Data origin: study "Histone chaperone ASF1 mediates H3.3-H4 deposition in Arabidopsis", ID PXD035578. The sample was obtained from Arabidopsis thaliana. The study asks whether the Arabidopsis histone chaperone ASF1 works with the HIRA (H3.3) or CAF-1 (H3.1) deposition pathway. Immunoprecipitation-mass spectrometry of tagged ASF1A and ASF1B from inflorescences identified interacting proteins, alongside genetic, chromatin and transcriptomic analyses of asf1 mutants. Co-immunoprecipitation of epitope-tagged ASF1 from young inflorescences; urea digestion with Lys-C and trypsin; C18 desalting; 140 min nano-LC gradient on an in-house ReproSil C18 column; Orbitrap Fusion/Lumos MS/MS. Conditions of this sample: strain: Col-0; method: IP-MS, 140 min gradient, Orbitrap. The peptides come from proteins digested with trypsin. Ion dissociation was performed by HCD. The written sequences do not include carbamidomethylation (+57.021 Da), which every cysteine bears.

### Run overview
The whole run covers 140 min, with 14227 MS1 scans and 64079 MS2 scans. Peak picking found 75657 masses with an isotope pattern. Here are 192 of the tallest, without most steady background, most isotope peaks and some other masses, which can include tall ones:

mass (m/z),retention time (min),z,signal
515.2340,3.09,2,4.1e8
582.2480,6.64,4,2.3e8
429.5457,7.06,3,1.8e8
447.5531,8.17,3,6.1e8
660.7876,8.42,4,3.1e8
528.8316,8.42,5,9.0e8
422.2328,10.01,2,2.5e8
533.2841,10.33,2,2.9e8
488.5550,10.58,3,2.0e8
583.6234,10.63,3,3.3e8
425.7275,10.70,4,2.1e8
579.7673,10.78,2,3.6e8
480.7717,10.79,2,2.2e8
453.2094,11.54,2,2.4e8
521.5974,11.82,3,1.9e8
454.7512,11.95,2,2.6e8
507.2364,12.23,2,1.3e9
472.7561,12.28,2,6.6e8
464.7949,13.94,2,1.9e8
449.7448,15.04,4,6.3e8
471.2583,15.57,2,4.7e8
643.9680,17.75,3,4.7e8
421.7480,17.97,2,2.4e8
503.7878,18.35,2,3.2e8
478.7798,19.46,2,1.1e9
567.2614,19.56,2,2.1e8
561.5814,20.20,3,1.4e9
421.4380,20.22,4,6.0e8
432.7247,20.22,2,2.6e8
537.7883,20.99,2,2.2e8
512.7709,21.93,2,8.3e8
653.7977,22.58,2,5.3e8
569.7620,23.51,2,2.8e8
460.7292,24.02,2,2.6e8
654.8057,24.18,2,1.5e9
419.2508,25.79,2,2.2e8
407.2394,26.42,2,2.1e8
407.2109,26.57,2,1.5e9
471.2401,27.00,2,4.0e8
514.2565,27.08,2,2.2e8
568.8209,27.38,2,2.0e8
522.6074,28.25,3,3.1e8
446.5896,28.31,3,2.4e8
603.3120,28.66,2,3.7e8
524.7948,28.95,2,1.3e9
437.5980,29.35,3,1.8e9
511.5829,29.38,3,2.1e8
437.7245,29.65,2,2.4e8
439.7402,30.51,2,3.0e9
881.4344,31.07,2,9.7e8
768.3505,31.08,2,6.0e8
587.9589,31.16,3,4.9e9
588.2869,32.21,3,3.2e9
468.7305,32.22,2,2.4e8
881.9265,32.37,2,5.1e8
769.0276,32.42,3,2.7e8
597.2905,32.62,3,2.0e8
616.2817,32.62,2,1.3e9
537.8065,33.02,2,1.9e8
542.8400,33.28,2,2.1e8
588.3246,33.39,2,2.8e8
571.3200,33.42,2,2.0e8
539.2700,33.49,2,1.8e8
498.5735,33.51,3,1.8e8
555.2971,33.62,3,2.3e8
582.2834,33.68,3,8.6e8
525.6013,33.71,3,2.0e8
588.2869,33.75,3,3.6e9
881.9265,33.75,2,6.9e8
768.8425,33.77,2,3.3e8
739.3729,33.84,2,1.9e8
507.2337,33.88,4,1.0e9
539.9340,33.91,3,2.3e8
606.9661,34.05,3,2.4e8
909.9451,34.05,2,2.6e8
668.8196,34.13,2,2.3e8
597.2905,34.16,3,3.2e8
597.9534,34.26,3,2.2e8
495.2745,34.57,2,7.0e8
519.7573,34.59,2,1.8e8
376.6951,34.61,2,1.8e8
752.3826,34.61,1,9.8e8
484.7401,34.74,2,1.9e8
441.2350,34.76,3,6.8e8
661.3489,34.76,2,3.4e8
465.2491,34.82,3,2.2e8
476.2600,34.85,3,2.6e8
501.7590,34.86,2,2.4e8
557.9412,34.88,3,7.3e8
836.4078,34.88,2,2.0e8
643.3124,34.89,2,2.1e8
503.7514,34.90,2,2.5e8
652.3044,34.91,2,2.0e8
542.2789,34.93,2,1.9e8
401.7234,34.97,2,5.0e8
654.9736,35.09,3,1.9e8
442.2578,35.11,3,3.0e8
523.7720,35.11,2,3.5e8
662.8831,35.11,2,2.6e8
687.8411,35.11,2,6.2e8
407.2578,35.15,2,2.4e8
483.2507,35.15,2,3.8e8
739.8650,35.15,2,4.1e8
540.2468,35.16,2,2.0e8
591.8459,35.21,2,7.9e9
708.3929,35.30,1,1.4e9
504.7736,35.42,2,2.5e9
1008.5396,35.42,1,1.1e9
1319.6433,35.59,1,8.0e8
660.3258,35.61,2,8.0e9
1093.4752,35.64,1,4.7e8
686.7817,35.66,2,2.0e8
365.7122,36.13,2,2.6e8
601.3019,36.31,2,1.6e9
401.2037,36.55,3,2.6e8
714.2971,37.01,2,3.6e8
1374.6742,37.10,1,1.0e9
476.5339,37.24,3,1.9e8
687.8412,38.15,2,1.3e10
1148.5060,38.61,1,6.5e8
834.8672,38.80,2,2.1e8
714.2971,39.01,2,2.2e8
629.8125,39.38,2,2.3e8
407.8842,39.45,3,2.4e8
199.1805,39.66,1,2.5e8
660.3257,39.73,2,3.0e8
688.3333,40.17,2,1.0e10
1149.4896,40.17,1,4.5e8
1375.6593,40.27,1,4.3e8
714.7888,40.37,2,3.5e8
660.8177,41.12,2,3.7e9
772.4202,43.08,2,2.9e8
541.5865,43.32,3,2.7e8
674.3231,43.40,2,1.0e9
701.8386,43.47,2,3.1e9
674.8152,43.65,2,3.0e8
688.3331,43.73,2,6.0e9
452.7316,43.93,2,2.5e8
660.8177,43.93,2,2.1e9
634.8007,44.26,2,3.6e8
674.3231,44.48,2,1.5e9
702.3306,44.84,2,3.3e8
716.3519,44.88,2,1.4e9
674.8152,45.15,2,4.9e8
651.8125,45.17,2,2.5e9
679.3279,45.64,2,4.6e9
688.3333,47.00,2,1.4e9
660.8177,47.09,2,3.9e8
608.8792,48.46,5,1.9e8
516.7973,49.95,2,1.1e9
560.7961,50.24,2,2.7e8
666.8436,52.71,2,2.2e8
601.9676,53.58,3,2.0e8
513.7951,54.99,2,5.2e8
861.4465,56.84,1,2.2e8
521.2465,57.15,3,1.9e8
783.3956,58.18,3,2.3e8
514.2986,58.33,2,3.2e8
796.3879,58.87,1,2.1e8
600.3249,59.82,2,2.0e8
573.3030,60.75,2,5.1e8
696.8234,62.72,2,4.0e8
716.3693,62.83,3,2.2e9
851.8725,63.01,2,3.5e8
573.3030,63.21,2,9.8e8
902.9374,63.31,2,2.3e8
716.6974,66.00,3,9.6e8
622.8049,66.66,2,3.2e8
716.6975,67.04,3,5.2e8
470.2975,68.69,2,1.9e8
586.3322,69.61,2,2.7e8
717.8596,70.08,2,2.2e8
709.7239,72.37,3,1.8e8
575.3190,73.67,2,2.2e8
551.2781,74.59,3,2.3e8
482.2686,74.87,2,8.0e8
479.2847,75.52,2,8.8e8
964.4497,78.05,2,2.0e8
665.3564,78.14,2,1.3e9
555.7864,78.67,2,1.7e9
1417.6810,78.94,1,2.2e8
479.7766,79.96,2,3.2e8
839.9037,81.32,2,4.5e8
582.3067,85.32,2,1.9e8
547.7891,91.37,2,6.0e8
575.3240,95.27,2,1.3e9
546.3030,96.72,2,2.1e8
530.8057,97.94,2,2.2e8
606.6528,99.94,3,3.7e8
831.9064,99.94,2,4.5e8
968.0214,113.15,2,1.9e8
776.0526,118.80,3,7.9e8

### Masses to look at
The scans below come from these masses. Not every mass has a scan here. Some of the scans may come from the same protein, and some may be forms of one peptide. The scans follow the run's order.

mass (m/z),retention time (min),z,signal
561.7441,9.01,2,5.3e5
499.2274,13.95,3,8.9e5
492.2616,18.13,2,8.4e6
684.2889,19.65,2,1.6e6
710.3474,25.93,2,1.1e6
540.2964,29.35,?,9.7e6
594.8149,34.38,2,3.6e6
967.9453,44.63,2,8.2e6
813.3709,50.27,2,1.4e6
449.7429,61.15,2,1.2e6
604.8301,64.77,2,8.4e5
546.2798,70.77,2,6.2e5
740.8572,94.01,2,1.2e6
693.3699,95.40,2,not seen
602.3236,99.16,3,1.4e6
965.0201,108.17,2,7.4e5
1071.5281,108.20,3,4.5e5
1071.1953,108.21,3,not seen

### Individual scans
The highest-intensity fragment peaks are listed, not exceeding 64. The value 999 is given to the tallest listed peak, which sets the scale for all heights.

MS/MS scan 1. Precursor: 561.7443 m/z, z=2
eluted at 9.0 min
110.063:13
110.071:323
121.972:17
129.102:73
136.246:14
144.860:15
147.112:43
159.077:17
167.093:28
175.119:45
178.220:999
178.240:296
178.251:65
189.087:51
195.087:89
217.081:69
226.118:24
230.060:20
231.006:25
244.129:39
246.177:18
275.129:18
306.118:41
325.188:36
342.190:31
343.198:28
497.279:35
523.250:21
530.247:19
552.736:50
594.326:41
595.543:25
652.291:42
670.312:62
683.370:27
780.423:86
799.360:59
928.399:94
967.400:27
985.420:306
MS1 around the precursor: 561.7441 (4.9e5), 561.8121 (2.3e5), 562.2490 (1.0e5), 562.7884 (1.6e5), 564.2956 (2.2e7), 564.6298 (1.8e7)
Proposed peptide: HGEEFSSSSR, confident, 99%
Protein: Cellulose synthase (AT9943_LOCUS17311, A0A7G2F7Q9)
Matched peaks: 175.119 y1, 523.250 y5, 670.312 y6, 799.360 y7, 928.399 y8, 985.420 y9, 195.087 b2, 306.118 b3-H2O, 167.093 a2, 552.736 precursor-H2O(2+), 110.071 immonium H

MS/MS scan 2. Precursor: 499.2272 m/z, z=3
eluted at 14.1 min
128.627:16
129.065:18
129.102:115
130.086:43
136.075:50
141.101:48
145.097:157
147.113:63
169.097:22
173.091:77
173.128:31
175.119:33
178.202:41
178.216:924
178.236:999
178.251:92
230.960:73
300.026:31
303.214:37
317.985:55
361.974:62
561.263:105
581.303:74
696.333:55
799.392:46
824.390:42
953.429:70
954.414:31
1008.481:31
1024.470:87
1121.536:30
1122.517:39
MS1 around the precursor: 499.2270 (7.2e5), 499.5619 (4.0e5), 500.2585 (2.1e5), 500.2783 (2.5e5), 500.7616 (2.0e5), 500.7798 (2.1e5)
Proposed peptide: TASDPAEQDYDRK, confident, 99%
Protein: Transcription initiation factor TFIID subunit 1 (TAF1, Q8LRK9)
Matched peaks: 147.113 y1, 303.214 y2, 581.303 y4, 696.333 y5, 824.390 y6, 953.429 y7, 1024.470 y8, 1121.536 y9, 561.263 y9(2+), 173.091 b2, 129.102 y1-H2O, 130.086 y1-NH3, 145.097 a2, 136.075 immonium Y

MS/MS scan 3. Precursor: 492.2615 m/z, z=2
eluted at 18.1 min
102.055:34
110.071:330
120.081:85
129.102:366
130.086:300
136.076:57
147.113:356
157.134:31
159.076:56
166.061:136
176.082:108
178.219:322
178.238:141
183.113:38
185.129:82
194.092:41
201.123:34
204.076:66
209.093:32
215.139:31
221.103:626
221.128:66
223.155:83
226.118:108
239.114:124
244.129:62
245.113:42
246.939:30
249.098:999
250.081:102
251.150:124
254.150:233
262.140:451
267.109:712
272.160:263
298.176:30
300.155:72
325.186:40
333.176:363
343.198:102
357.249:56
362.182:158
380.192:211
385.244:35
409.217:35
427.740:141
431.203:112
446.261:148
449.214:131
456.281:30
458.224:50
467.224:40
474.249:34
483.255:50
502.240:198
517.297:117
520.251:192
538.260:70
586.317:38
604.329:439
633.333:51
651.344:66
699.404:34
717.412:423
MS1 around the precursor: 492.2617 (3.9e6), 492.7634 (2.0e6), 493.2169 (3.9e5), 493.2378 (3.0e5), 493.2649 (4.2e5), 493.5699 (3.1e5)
Proposed peptide: EHLSALADK, confident, 99%
Protein: Transcription initiation factor TFIID subunit 1 (TAF1, Q8LRK9)
Matched peaks: 147.113 y1, 262.140 y2, 333.176 y3, 446.261 y4, 517.297 y5, 604.329 y6, 717.412 y7, 427.740 y8(2+), 267.109 b2, 380.192 b3, 467.224 b4, 538.260 b5, 651.344 b6, 129.102 y1-H2O, 130.086 y1-NH3, 244.129 y2-H2O, 245.113 y2-NH3, 586.317 y6-H2O, 699.404 y7-H2O, 249.098 b2-H2O, 362.182 b3-H2O, 449.214 b4-H2O, 520.251 b5-H2O, 633.333 b6-H2O, 102.055 a1, 239.114 a2, 483.255 precursor-H2O(2+), 157.134 int AL-CO, 159.076 int SA, 183.113 int LS-H2O, 185.129 int AL, 201.123 int LS, 223.155 int HL-CO, 251.150 int HL, 254.150 int LSA-H2O, 272.160 int LSA, 300.155 int LAD, 343.198 int SALA, 385.244 int LSAL, 409.217 int HLSA, 110.071 immonium H

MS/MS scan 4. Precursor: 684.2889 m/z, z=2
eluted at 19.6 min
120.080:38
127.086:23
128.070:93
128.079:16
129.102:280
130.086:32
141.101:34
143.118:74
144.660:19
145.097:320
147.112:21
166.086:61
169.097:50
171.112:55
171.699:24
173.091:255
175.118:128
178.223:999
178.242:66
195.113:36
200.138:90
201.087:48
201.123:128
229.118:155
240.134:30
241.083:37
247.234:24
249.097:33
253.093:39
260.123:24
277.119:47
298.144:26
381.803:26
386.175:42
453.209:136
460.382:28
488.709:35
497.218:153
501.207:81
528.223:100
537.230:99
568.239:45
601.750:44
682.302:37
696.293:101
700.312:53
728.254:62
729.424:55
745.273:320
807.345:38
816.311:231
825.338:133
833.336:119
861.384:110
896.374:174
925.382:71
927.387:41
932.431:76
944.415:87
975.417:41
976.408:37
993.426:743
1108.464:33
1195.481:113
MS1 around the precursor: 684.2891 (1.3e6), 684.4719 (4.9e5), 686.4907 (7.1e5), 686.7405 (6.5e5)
Against scan 2, this peptide measures about 128.10 Da lighter. Recurring here: scan 2's b2. Shifted by that mass: scan 2's y2 to 175.118 (y1 here), y4 to 453.209 (y3 here), y5 to 568.239 (y4 here), y6 to 696.293 (y5 here), y7 to 825.338 (y6 here).
Proposed peptide: TASDPAEQDYDR, confident, 99%
Protein: Transcription initiation factor TFIID subunit 1 (TAF1, Q8LRK9)
Matched peaks: 175.118 y1, 453.209 y3, 568.239 y4, 696.293 y5, 825.338 y6, 896.374 y7, 993.426 y8, 497.218 y8(2+), 1108.464 y9, 1195.481 y10, 173.091 b2, 260.123 b3, 975.417 y8-H2O, 976.408 y8-NH3, 488.709 y8-NH3(2+), 145.097 a2

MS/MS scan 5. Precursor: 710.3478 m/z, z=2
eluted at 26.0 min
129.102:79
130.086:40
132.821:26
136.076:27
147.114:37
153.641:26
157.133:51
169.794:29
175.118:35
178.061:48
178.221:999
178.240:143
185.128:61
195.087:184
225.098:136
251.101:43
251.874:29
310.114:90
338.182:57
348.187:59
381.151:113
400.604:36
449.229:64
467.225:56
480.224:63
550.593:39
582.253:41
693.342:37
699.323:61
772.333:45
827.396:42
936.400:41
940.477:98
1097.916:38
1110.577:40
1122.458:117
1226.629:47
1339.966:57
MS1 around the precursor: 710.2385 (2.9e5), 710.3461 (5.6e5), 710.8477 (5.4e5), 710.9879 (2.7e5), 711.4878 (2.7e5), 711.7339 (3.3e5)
Proposed peptide: GHDAVIQSYTGSGK, confident, 99%
Protein: DEAD-box ATP-dependent RNA helicase 47, mitochondrial (RH47, Q8W4E1)
Matched peaks: 147.114 y1, 348.187 y4, 449.229 y5, 699.323 y7, 827.396 y8, 940.477 y9, 1110.577 y11, 195.087 b2, 310.114 b3, 381.151 b4, 480.224 b5, 129.102 y1-H2O, 130.086 y1-NH3, 136.076 immonium Y

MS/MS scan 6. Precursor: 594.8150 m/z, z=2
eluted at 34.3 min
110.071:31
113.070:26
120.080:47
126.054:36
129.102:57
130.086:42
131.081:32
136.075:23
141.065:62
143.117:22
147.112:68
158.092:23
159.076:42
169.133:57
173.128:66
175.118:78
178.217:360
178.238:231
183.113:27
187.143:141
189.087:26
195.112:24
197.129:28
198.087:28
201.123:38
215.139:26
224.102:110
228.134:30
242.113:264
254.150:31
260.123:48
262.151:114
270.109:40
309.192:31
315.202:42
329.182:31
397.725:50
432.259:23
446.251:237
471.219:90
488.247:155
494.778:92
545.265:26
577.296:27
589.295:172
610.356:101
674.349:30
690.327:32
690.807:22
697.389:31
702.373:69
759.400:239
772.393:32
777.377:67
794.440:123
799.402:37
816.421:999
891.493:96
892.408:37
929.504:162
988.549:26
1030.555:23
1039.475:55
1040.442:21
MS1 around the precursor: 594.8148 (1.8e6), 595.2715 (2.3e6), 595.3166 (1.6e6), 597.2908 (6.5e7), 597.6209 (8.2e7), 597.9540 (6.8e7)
Proposed peptide: ASTIGGITPESR, confident, 99%
Protein: Transcription initiation factor TFIID subunit 1 (TAF1, Q8LRK9)
Matched peaks: 175.118 y1, 262.151 y2, 488.247 y4, 589.295 y5, 702.373 y6, 759.400 y7, 816.421 y8, 929.504 y9, 1030.555 y10, 159.076 b2, 260.123 b3, 158.092 y1-NH3, 471.219 y4-NH3, 799.402 y8-NH3, 141.065 b2-H2O, 242.113 b3-H2O, 131.081 a2, 187.143 int TI-CO, 189.087 int ST, 197.129 int TI-H2O, 215.139 int TI, 228.134 int IGG, 329.182 int TIGG

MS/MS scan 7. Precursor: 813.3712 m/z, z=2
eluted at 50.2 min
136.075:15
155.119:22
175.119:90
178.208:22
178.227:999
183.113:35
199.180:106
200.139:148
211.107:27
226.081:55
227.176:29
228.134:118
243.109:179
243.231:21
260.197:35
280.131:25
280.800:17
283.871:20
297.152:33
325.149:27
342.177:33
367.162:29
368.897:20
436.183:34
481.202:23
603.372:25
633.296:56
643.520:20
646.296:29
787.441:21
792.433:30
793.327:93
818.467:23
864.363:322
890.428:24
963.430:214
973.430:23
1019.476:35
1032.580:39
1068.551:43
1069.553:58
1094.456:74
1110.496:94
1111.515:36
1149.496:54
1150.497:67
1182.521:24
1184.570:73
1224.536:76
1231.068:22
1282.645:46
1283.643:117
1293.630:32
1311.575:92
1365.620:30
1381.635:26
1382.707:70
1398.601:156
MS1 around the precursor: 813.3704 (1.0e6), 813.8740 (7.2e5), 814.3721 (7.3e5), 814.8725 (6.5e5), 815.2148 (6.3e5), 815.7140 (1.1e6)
Proposed peptide: NLSSNFVACTNQDR, confident, 99%
Protein: Transcription initiation factor TFIID subunit 1 (TAF1, Q8LRK9)
Matched peaks: 175.119 y1, 633.296 y5, 793.327 y6, 864.363 y7, 963.430 y8, 1110.496 y9, 1224.536 y10, 1311.575 y11, 1398.601 y12, 228.134 b2, 211.107 b2-NH3, 297.152 b3-H2O, 200.139 a2, 436.183 int SSNF

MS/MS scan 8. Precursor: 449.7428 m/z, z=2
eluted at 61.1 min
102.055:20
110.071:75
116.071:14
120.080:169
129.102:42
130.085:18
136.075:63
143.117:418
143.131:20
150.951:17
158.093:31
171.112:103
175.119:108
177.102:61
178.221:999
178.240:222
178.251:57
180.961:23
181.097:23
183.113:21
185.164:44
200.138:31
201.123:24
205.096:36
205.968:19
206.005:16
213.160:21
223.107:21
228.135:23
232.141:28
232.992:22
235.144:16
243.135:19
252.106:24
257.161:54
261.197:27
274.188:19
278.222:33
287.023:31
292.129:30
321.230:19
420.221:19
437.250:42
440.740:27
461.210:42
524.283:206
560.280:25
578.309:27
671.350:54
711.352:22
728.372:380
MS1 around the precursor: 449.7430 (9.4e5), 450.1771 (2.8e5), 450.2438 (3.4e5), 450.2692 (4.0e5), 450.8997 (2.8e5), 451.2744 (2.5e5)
Proposed peptide: GLGFSYVR, confident, 99%
Protein: Transcription initiation factor TFIID subunit 1 (TAF1, Q8LRK9) (or a close relative)
Matched peaks: 175.119 y1, 274.188 y2, 437.250 y3, 524.283 y4, 671.350 y5, 728.372 y6, 171.112 b2, 228.135 b3, 158.093 y1-NH3, 257.161 y2-NH3, 420.221 y3-NH3, 711.352 y6-NH3, 143.117 a2, 200.138 a3, 440.740 precursor-H2O(2+), 177.102 int GF-CO, 205.096 int GF, 292.129 int GFS, 120.080 immonium F, 136.075 immonium Y

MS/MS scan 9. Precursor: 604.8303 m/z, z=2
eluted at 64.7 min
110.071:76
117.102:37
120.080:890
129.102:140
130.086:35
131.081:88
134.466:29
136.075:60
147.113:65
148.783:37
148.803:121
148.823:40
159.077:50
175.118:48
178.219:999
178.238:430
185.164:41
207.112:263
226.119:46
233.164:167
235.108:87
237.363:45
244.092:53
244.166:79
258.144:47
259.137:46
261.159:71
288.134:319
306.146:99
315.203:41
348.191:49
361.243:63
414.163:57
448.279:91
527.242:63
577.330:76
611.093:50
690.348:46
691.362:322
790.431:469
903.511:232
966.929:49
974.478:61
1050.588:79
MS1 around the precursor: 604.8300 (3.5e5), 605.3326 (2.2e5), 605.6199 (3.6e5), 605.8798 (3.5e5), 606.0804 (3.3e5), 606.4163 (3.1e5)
Proposed peptide: ASFLVNESTIK, confident, 99%
Protein: Transcription initiation factor TFIID subunit 1 (TAF1, Q8LRK9)
Matched peaks: 147.113 y1, 361.243 y3, 448.279 y4, 577.330 y5, 691.362 y6, 790.431 y7, 903.511 y8, 1050.588 y9, 159.077 b2, 306.146 b3, 129.102 y1-H2O, 130.086 y1-NH3, 288.134 b3-H2O, 131.081 a2, 207.112 int SF-CO, 233.164 int FL-CO, 235.108 int SF, 244.092 int NE, 261.159 int FL, 348.191 int SFL, 120.080 immonium F

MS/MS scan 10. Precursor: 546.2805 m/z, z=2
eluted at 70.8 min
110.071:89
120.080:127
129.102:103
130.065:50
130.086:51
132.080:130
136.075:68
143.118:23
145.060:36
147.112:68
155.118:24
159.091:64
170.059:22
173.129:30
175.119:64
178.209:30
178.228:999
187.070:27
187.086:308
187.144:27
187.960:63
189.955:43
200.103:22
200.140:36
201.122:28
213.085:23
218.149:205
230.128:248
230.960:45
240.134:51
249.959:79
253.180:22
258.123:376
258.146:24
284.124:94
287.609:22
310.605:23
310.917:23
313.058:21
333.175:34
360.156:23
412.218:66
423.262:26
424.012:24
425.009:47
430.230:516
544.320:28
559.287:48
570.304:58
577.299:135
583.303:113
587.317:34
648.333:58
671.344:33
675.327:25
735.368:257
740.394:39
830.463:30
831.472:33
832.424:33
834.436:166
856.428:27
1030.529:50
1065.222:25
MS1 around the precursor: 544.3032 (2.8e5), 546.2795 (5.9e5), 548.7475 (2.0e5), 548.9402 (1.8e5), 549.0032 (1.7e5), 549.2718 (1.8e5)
Proposed peptide: AWVSAFPDAK, confident, 99%
Protein: O-fucosyltransferase family protein (AT9943_LOCUS21813, A0A7G2FJJ1)
Matched peaks: 147.112 y1, 218.149 y2, 333.175 y3, 430.230 y4, 577.299 y5, 648.333 y6, 735.368 y7, 834.436 y8, 258.123 b2, 129.102 y1-H2O, 130.086 y1-NH3, 200.140 y2-H2O, 201.122 y2-NH3, 412.218 y4-H2O, 559.287 y5-H2O, 230.128 a2, 187.070 int DA, 213.085 int PD, 240.134 int VSA-H2O, 258.146 int VSA, 284.124 int PDA, 360.156 int FPD, 120.080 immonium F, 159.091 immonium W

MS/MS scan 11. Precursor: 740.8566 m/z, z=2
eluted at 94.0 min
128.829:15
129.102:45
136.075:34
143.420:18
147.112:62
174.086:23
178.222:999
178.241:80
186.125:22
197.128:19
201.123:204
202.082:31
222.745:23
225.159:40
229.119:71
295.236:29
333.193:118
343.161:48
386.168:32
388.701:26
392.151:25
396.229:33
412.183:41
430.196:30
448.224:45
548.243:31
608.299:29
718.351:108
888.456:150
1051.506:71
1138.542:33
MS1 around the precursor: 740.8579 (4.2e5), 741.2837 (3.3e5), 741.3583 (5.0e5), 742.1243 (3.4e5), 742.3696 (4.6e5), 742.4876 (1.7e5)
Proposed peptide: DLNSYGLGNVDWK, confident, 99%
Protein: Cellulose synthase (AT9943_LOCUS17311, A0A7G2F7Q9)
Matched peaks: 147.112 y1, 333.193 y2, 448.224 y3, 718.351 y6, 888.456 y8, 1051.506 y9, 1138.542 y10, 229.119 b2, 343.161 b3, 430.196 b4, 129.102 y1-H2O, 412.183 b4-H2O, 201.123 a2, 174.086 int NS-CO, 202.082 int NS, 386.168 int GNVD, 136.075 immonium Y

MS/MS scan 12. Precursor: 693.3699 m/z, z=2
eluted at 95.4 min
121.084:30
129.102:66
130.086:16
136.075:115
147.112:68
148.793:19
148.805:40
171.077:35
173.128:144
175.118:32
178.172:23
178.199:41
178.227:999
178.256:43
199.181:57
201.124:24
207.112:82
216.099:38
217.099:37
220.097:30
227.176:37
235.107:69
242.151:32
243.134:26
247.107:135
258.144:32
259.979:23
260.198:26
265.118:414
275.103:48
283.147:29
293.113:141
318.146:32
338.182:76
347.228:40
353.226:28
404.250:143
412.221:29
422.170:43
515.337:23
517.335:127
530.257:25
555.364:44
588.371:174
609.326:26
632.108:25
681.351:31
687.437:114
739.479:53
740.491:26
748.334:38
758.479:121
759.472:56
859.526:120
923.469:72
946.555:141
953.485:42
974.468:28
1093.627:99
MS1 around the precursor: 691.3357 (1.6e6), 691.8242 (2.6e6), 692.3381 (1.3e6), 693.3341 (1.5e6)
Proposed peptide: EYFSTAVALGSLK, confident, 99%
Protein: Transcription initiation factor TFIID subunit 1 (TAF1, Q8LRK9)
Matched peaks: 147.112 y1, 260.198 y2, 347.228 y3, 404.250 y4, 517.335 y5, 588.371 y6, 687.437 y7, 758.479 y8, 859.526 y9, 946.555 y10, 1093.627 y11, 293.113 b2, 129.102 y1-H2O, 130.086 y1-NH3, 275.103 b2-H2O, 422.170 b3-H2O, 265.118 a2, 173.128 int SL-CO, 201.124 int SL, 207.112 int FS-CO, 217.099 int FS-H2O, 235.107 int FS, 242.151 int AVA, 258.144 int LGS, 136.075 immonium Y

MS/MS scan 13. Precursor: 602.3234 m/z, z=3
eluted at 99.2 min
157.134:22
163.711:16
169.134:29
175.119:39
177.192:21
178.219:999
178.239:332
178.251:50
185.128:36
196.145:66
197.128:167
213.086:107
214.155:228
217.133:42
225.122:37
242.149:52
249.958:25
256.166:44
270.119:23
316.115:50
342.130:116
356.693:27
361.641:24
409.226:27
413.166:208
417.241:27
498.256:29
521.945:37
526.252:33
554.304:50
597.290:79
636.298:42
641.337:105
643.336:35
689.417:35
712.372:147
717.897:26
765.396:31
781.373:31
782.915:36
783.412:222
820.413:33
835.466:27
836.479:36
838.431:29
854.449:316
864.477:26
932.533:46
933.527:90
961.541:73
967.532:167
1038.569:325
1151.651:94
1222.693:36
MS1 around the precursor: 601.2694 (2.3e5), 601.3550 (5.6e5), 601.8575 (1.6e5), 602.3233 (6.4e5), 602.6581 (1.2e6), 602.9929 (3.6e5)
Proposed peptide: QLPDEAIALAAASHIER, confident, 99%
Protein: Transcription initiation factor TFIID subunit 1 (TAF1, Q8LRK9)
Matched peaks: 175.119 y1, 554.304 y4, 641.337 y5, 712.372 y6, 356.693 y6(2+), 783.412 y7, 854.449 y8, 967.532 y9, 1038.569 y10, 1151.651 y11, 1222.693 y12, 521.945 y15(3+), 242.149 b2, 838.431 b8, 765.396 y7-H2O, 225.122 b2-NH3, 636.298 b6-H2O, 820.413 b8-H2O, 214.155 a2, 256.166 int AIA, 316.115 int DEA, 342.130 int PDE, 413.166 int PDEA, 526.252 int PDEAI, 597.290 int PDEAIA

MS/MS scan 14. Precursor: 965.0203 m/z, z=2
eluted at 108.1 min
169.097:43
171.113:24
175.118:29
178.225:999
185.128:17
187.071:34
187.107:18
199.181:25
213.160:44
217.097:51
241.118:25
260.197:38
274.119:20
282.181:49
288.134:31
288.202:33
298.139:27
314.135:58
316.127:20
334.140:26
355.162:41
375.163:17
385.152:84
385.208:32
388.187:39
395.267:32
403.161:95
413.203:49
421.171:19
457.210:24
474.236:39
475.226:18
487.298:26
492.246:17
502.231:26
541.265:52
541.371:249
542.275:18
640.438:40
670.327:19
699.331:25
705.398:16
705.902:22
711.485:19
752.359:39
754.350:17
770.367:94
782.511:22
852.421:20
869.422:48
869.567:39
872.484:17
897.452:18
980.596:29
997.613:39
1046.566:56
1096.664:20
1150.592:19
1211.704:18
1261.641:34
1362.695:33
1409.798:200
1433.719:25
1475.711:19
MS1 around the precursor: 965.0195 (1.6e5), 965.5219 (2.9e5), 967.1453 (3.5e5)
Proposed peptide: EGFSVPTDVQSAAVPAIIK, confident, 99%
Protein: DEAD-box ATP-dependent RNA helicase 47, mitochondrial (RH47, Q8W4E1)
Matched peaks: 260.197 y2, 541.371 y5, 640.438 y6, 782.511 y8, 997.613 y10, 1096.664 y11, 1211.704 y12, 1409.798 y14, 705.398 y14(2+), 187.071 b2, 334.140 b3, 421.171 b4, 316.127 b3-H2O, 403.161 b4-H2O, 502.231 b5-H2O, 282.181 int PAI, 314.135 int PTD, 385.208 int SVPT, 395.267 int PAII, 413.203 int VPTD, 541.265 int PTDVQ, 705.902 y14(2+) isotope

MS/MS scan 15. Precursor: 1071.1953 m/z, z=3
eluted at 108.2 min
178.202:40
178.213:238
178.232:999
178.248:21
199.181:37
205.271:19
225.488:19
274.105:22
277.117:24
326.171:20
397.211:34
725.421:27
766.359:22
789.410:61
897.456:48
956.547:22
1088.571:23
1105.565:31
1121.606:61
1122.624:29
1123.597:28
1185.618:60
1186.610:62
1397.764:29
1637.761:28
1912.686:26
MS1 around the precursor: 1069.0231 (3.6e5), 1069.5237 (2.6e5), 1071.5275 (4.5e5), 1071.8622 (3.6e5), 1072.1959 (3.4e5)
Proposed peptide: IIWEHSPEISGNSGEIFEPGLEPEGM[Oxidation]LVK picked at isotope +1, possible, 60%
Protein: Transcription initiation factor TFIID subunit 1 (TAF1, Q8LRK9), if the peptide is right
Matched peaks: 789.410 y7, 1088.571 y10, 1185.618 y11, 1105.565 b9, 725.421 y7-CH4SO, 199.181 a2

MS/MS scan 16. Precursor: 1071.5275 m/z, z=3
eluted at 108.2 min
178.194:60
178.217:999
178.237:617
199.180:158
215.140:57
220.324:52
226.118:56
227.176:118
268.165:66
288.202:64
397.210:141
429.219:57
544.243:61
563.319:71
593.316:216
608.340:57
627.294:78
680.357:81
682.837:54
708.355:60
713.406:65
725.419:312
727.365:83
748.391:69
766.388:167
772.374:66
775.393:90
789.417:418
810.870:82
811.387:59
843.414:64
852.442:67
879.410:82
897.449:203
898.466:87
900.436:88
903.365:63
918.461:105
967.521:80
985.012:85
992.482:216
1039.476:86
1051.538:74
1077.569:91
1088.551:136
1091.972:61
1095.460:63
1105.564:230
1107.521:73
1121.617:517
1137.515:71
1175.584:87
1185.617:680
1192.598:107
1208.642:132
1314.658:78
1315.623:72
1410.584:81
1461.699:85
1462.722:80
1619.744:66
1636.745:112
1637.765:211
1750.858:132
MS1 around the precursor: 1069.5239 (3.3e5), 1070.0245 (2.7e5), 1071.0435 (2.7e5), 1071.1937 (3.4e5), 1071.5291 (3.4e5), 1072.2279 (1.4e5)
Proposed peptide: IIWEHSPEISGNSGEIFEPGLEPEGM[Oxidation]LVK picked at isotope +2, likely, 75% / IIWEHSPEISGN[Deamidated]SGEIFEPGLEPEGM[Oxidation]LVK picked at isotope +1, unlikely, 10%
A deamidated peptide is hard to tell from a heavier isotope of the unmodified one.
Protein: Transcription initiation factor TFIID subunit 1 (TAF1, Q8LRK9)
Matched peaks under the best match: 563.319 y5, 789.417 y7, 918.461 y8, 1088.551 y10, 1185.617 y11, 593.316 y11(2+), 1314.658 y12, 852.442 y15(2+), 227.176 b2, 766.388 b6, 992.482 b8, 1105.564 b9, 1192.598 b10, 1636.745 b15, 725.419 y7-CH4SO, 1121.617 y11-CH4SO, 843.414 y15-H2O(2+), 1619.744 b15-NH3, 1315.623 b24-H2O(2+), 199.180 a2, 1077.569 a9, 268.165 int PGL, 397.210 int EPGL, 544.243 int PEGM[Oxidation]L

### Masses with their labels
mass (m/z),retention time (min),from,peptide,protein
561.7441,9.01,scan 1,HGEEFSSSSR,Cellulose synthase (A0A7G2F7Q9)
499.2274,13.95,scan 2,TASDPAEQDYDRK,TAF1
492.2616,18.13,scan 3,EHLSALADK,TAF1
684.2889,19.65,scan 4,TASDPAEQDYDR,TAF1
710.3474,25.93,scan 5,GHDAVIQSYTGSGK,RH47
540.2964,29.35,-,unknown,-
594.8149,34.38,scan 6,ASTIGGITPESR,TAF1
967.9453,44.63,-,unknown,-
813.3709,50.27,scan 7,NLSSNFVACTNQDR,TAF1
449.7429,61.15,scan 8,GLGFSYVR,TAF1 (or a close relative)
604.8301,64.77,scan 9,ASFLVNESTIK,TAF1
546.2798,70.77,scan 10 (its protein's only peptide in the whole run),AWVSAFPDAK,O-fucosyltransferase family protein (A0A7G2FJJ1) (rests on one peptide)
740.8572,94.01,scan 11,DLNSYGLGNVDWK,Cellulose synthase (A0A7G2F7Q9)
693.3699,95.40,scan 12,EYFSTAVALGSLK,TAF1
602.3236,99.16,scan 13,QLPDEAIALAAASHIER,TAF1
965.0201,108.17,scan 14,EGFSVPTDVQSAAVPAIIK,RH47
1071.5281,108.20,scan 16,IIWEHSPEISGNSGEIFEPGLEPEGM[Oxidation]LVK picked at isotope +2 (uncertain),TAF1
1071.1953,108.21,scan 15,IIWEHSPEISGNSGEIFEPGLEPEGM[Oxidation]LVK picked at isotope +1 (uncertain),"TAF1, if the peptide is right"

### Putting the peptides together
- Scans 1 and 11: 2 peptides of Cellulose synthase (AT9943_LOCUS17311, A0A7G2F7Q9). These scans cover residues 695-704 and 767-779 of its 1557 residues.
- Scans 2, 3, 4, 6, 7, 8, 9, 12, 13 and 16: 10 peptides of Transcription initiation factor TFIID subunit 1 (TAF1, Q8LRK9). These scans cover residues 54-62, 79-91, 124-136, 312-323, 371-399, 1019-1035, 1043-1056, 1074-1081 and 1337-1347 of its 1919 residues. 1 of the peptides could also come from a close relative. Scan 15 may belong here too.
- Scans 5 and 14: 2 peptides of DEAD-box ATP-dependent RNA helicase 47, mitochondrial (RH47, Q8W4E1). These scans cover residues 128-160 of its 551 residues.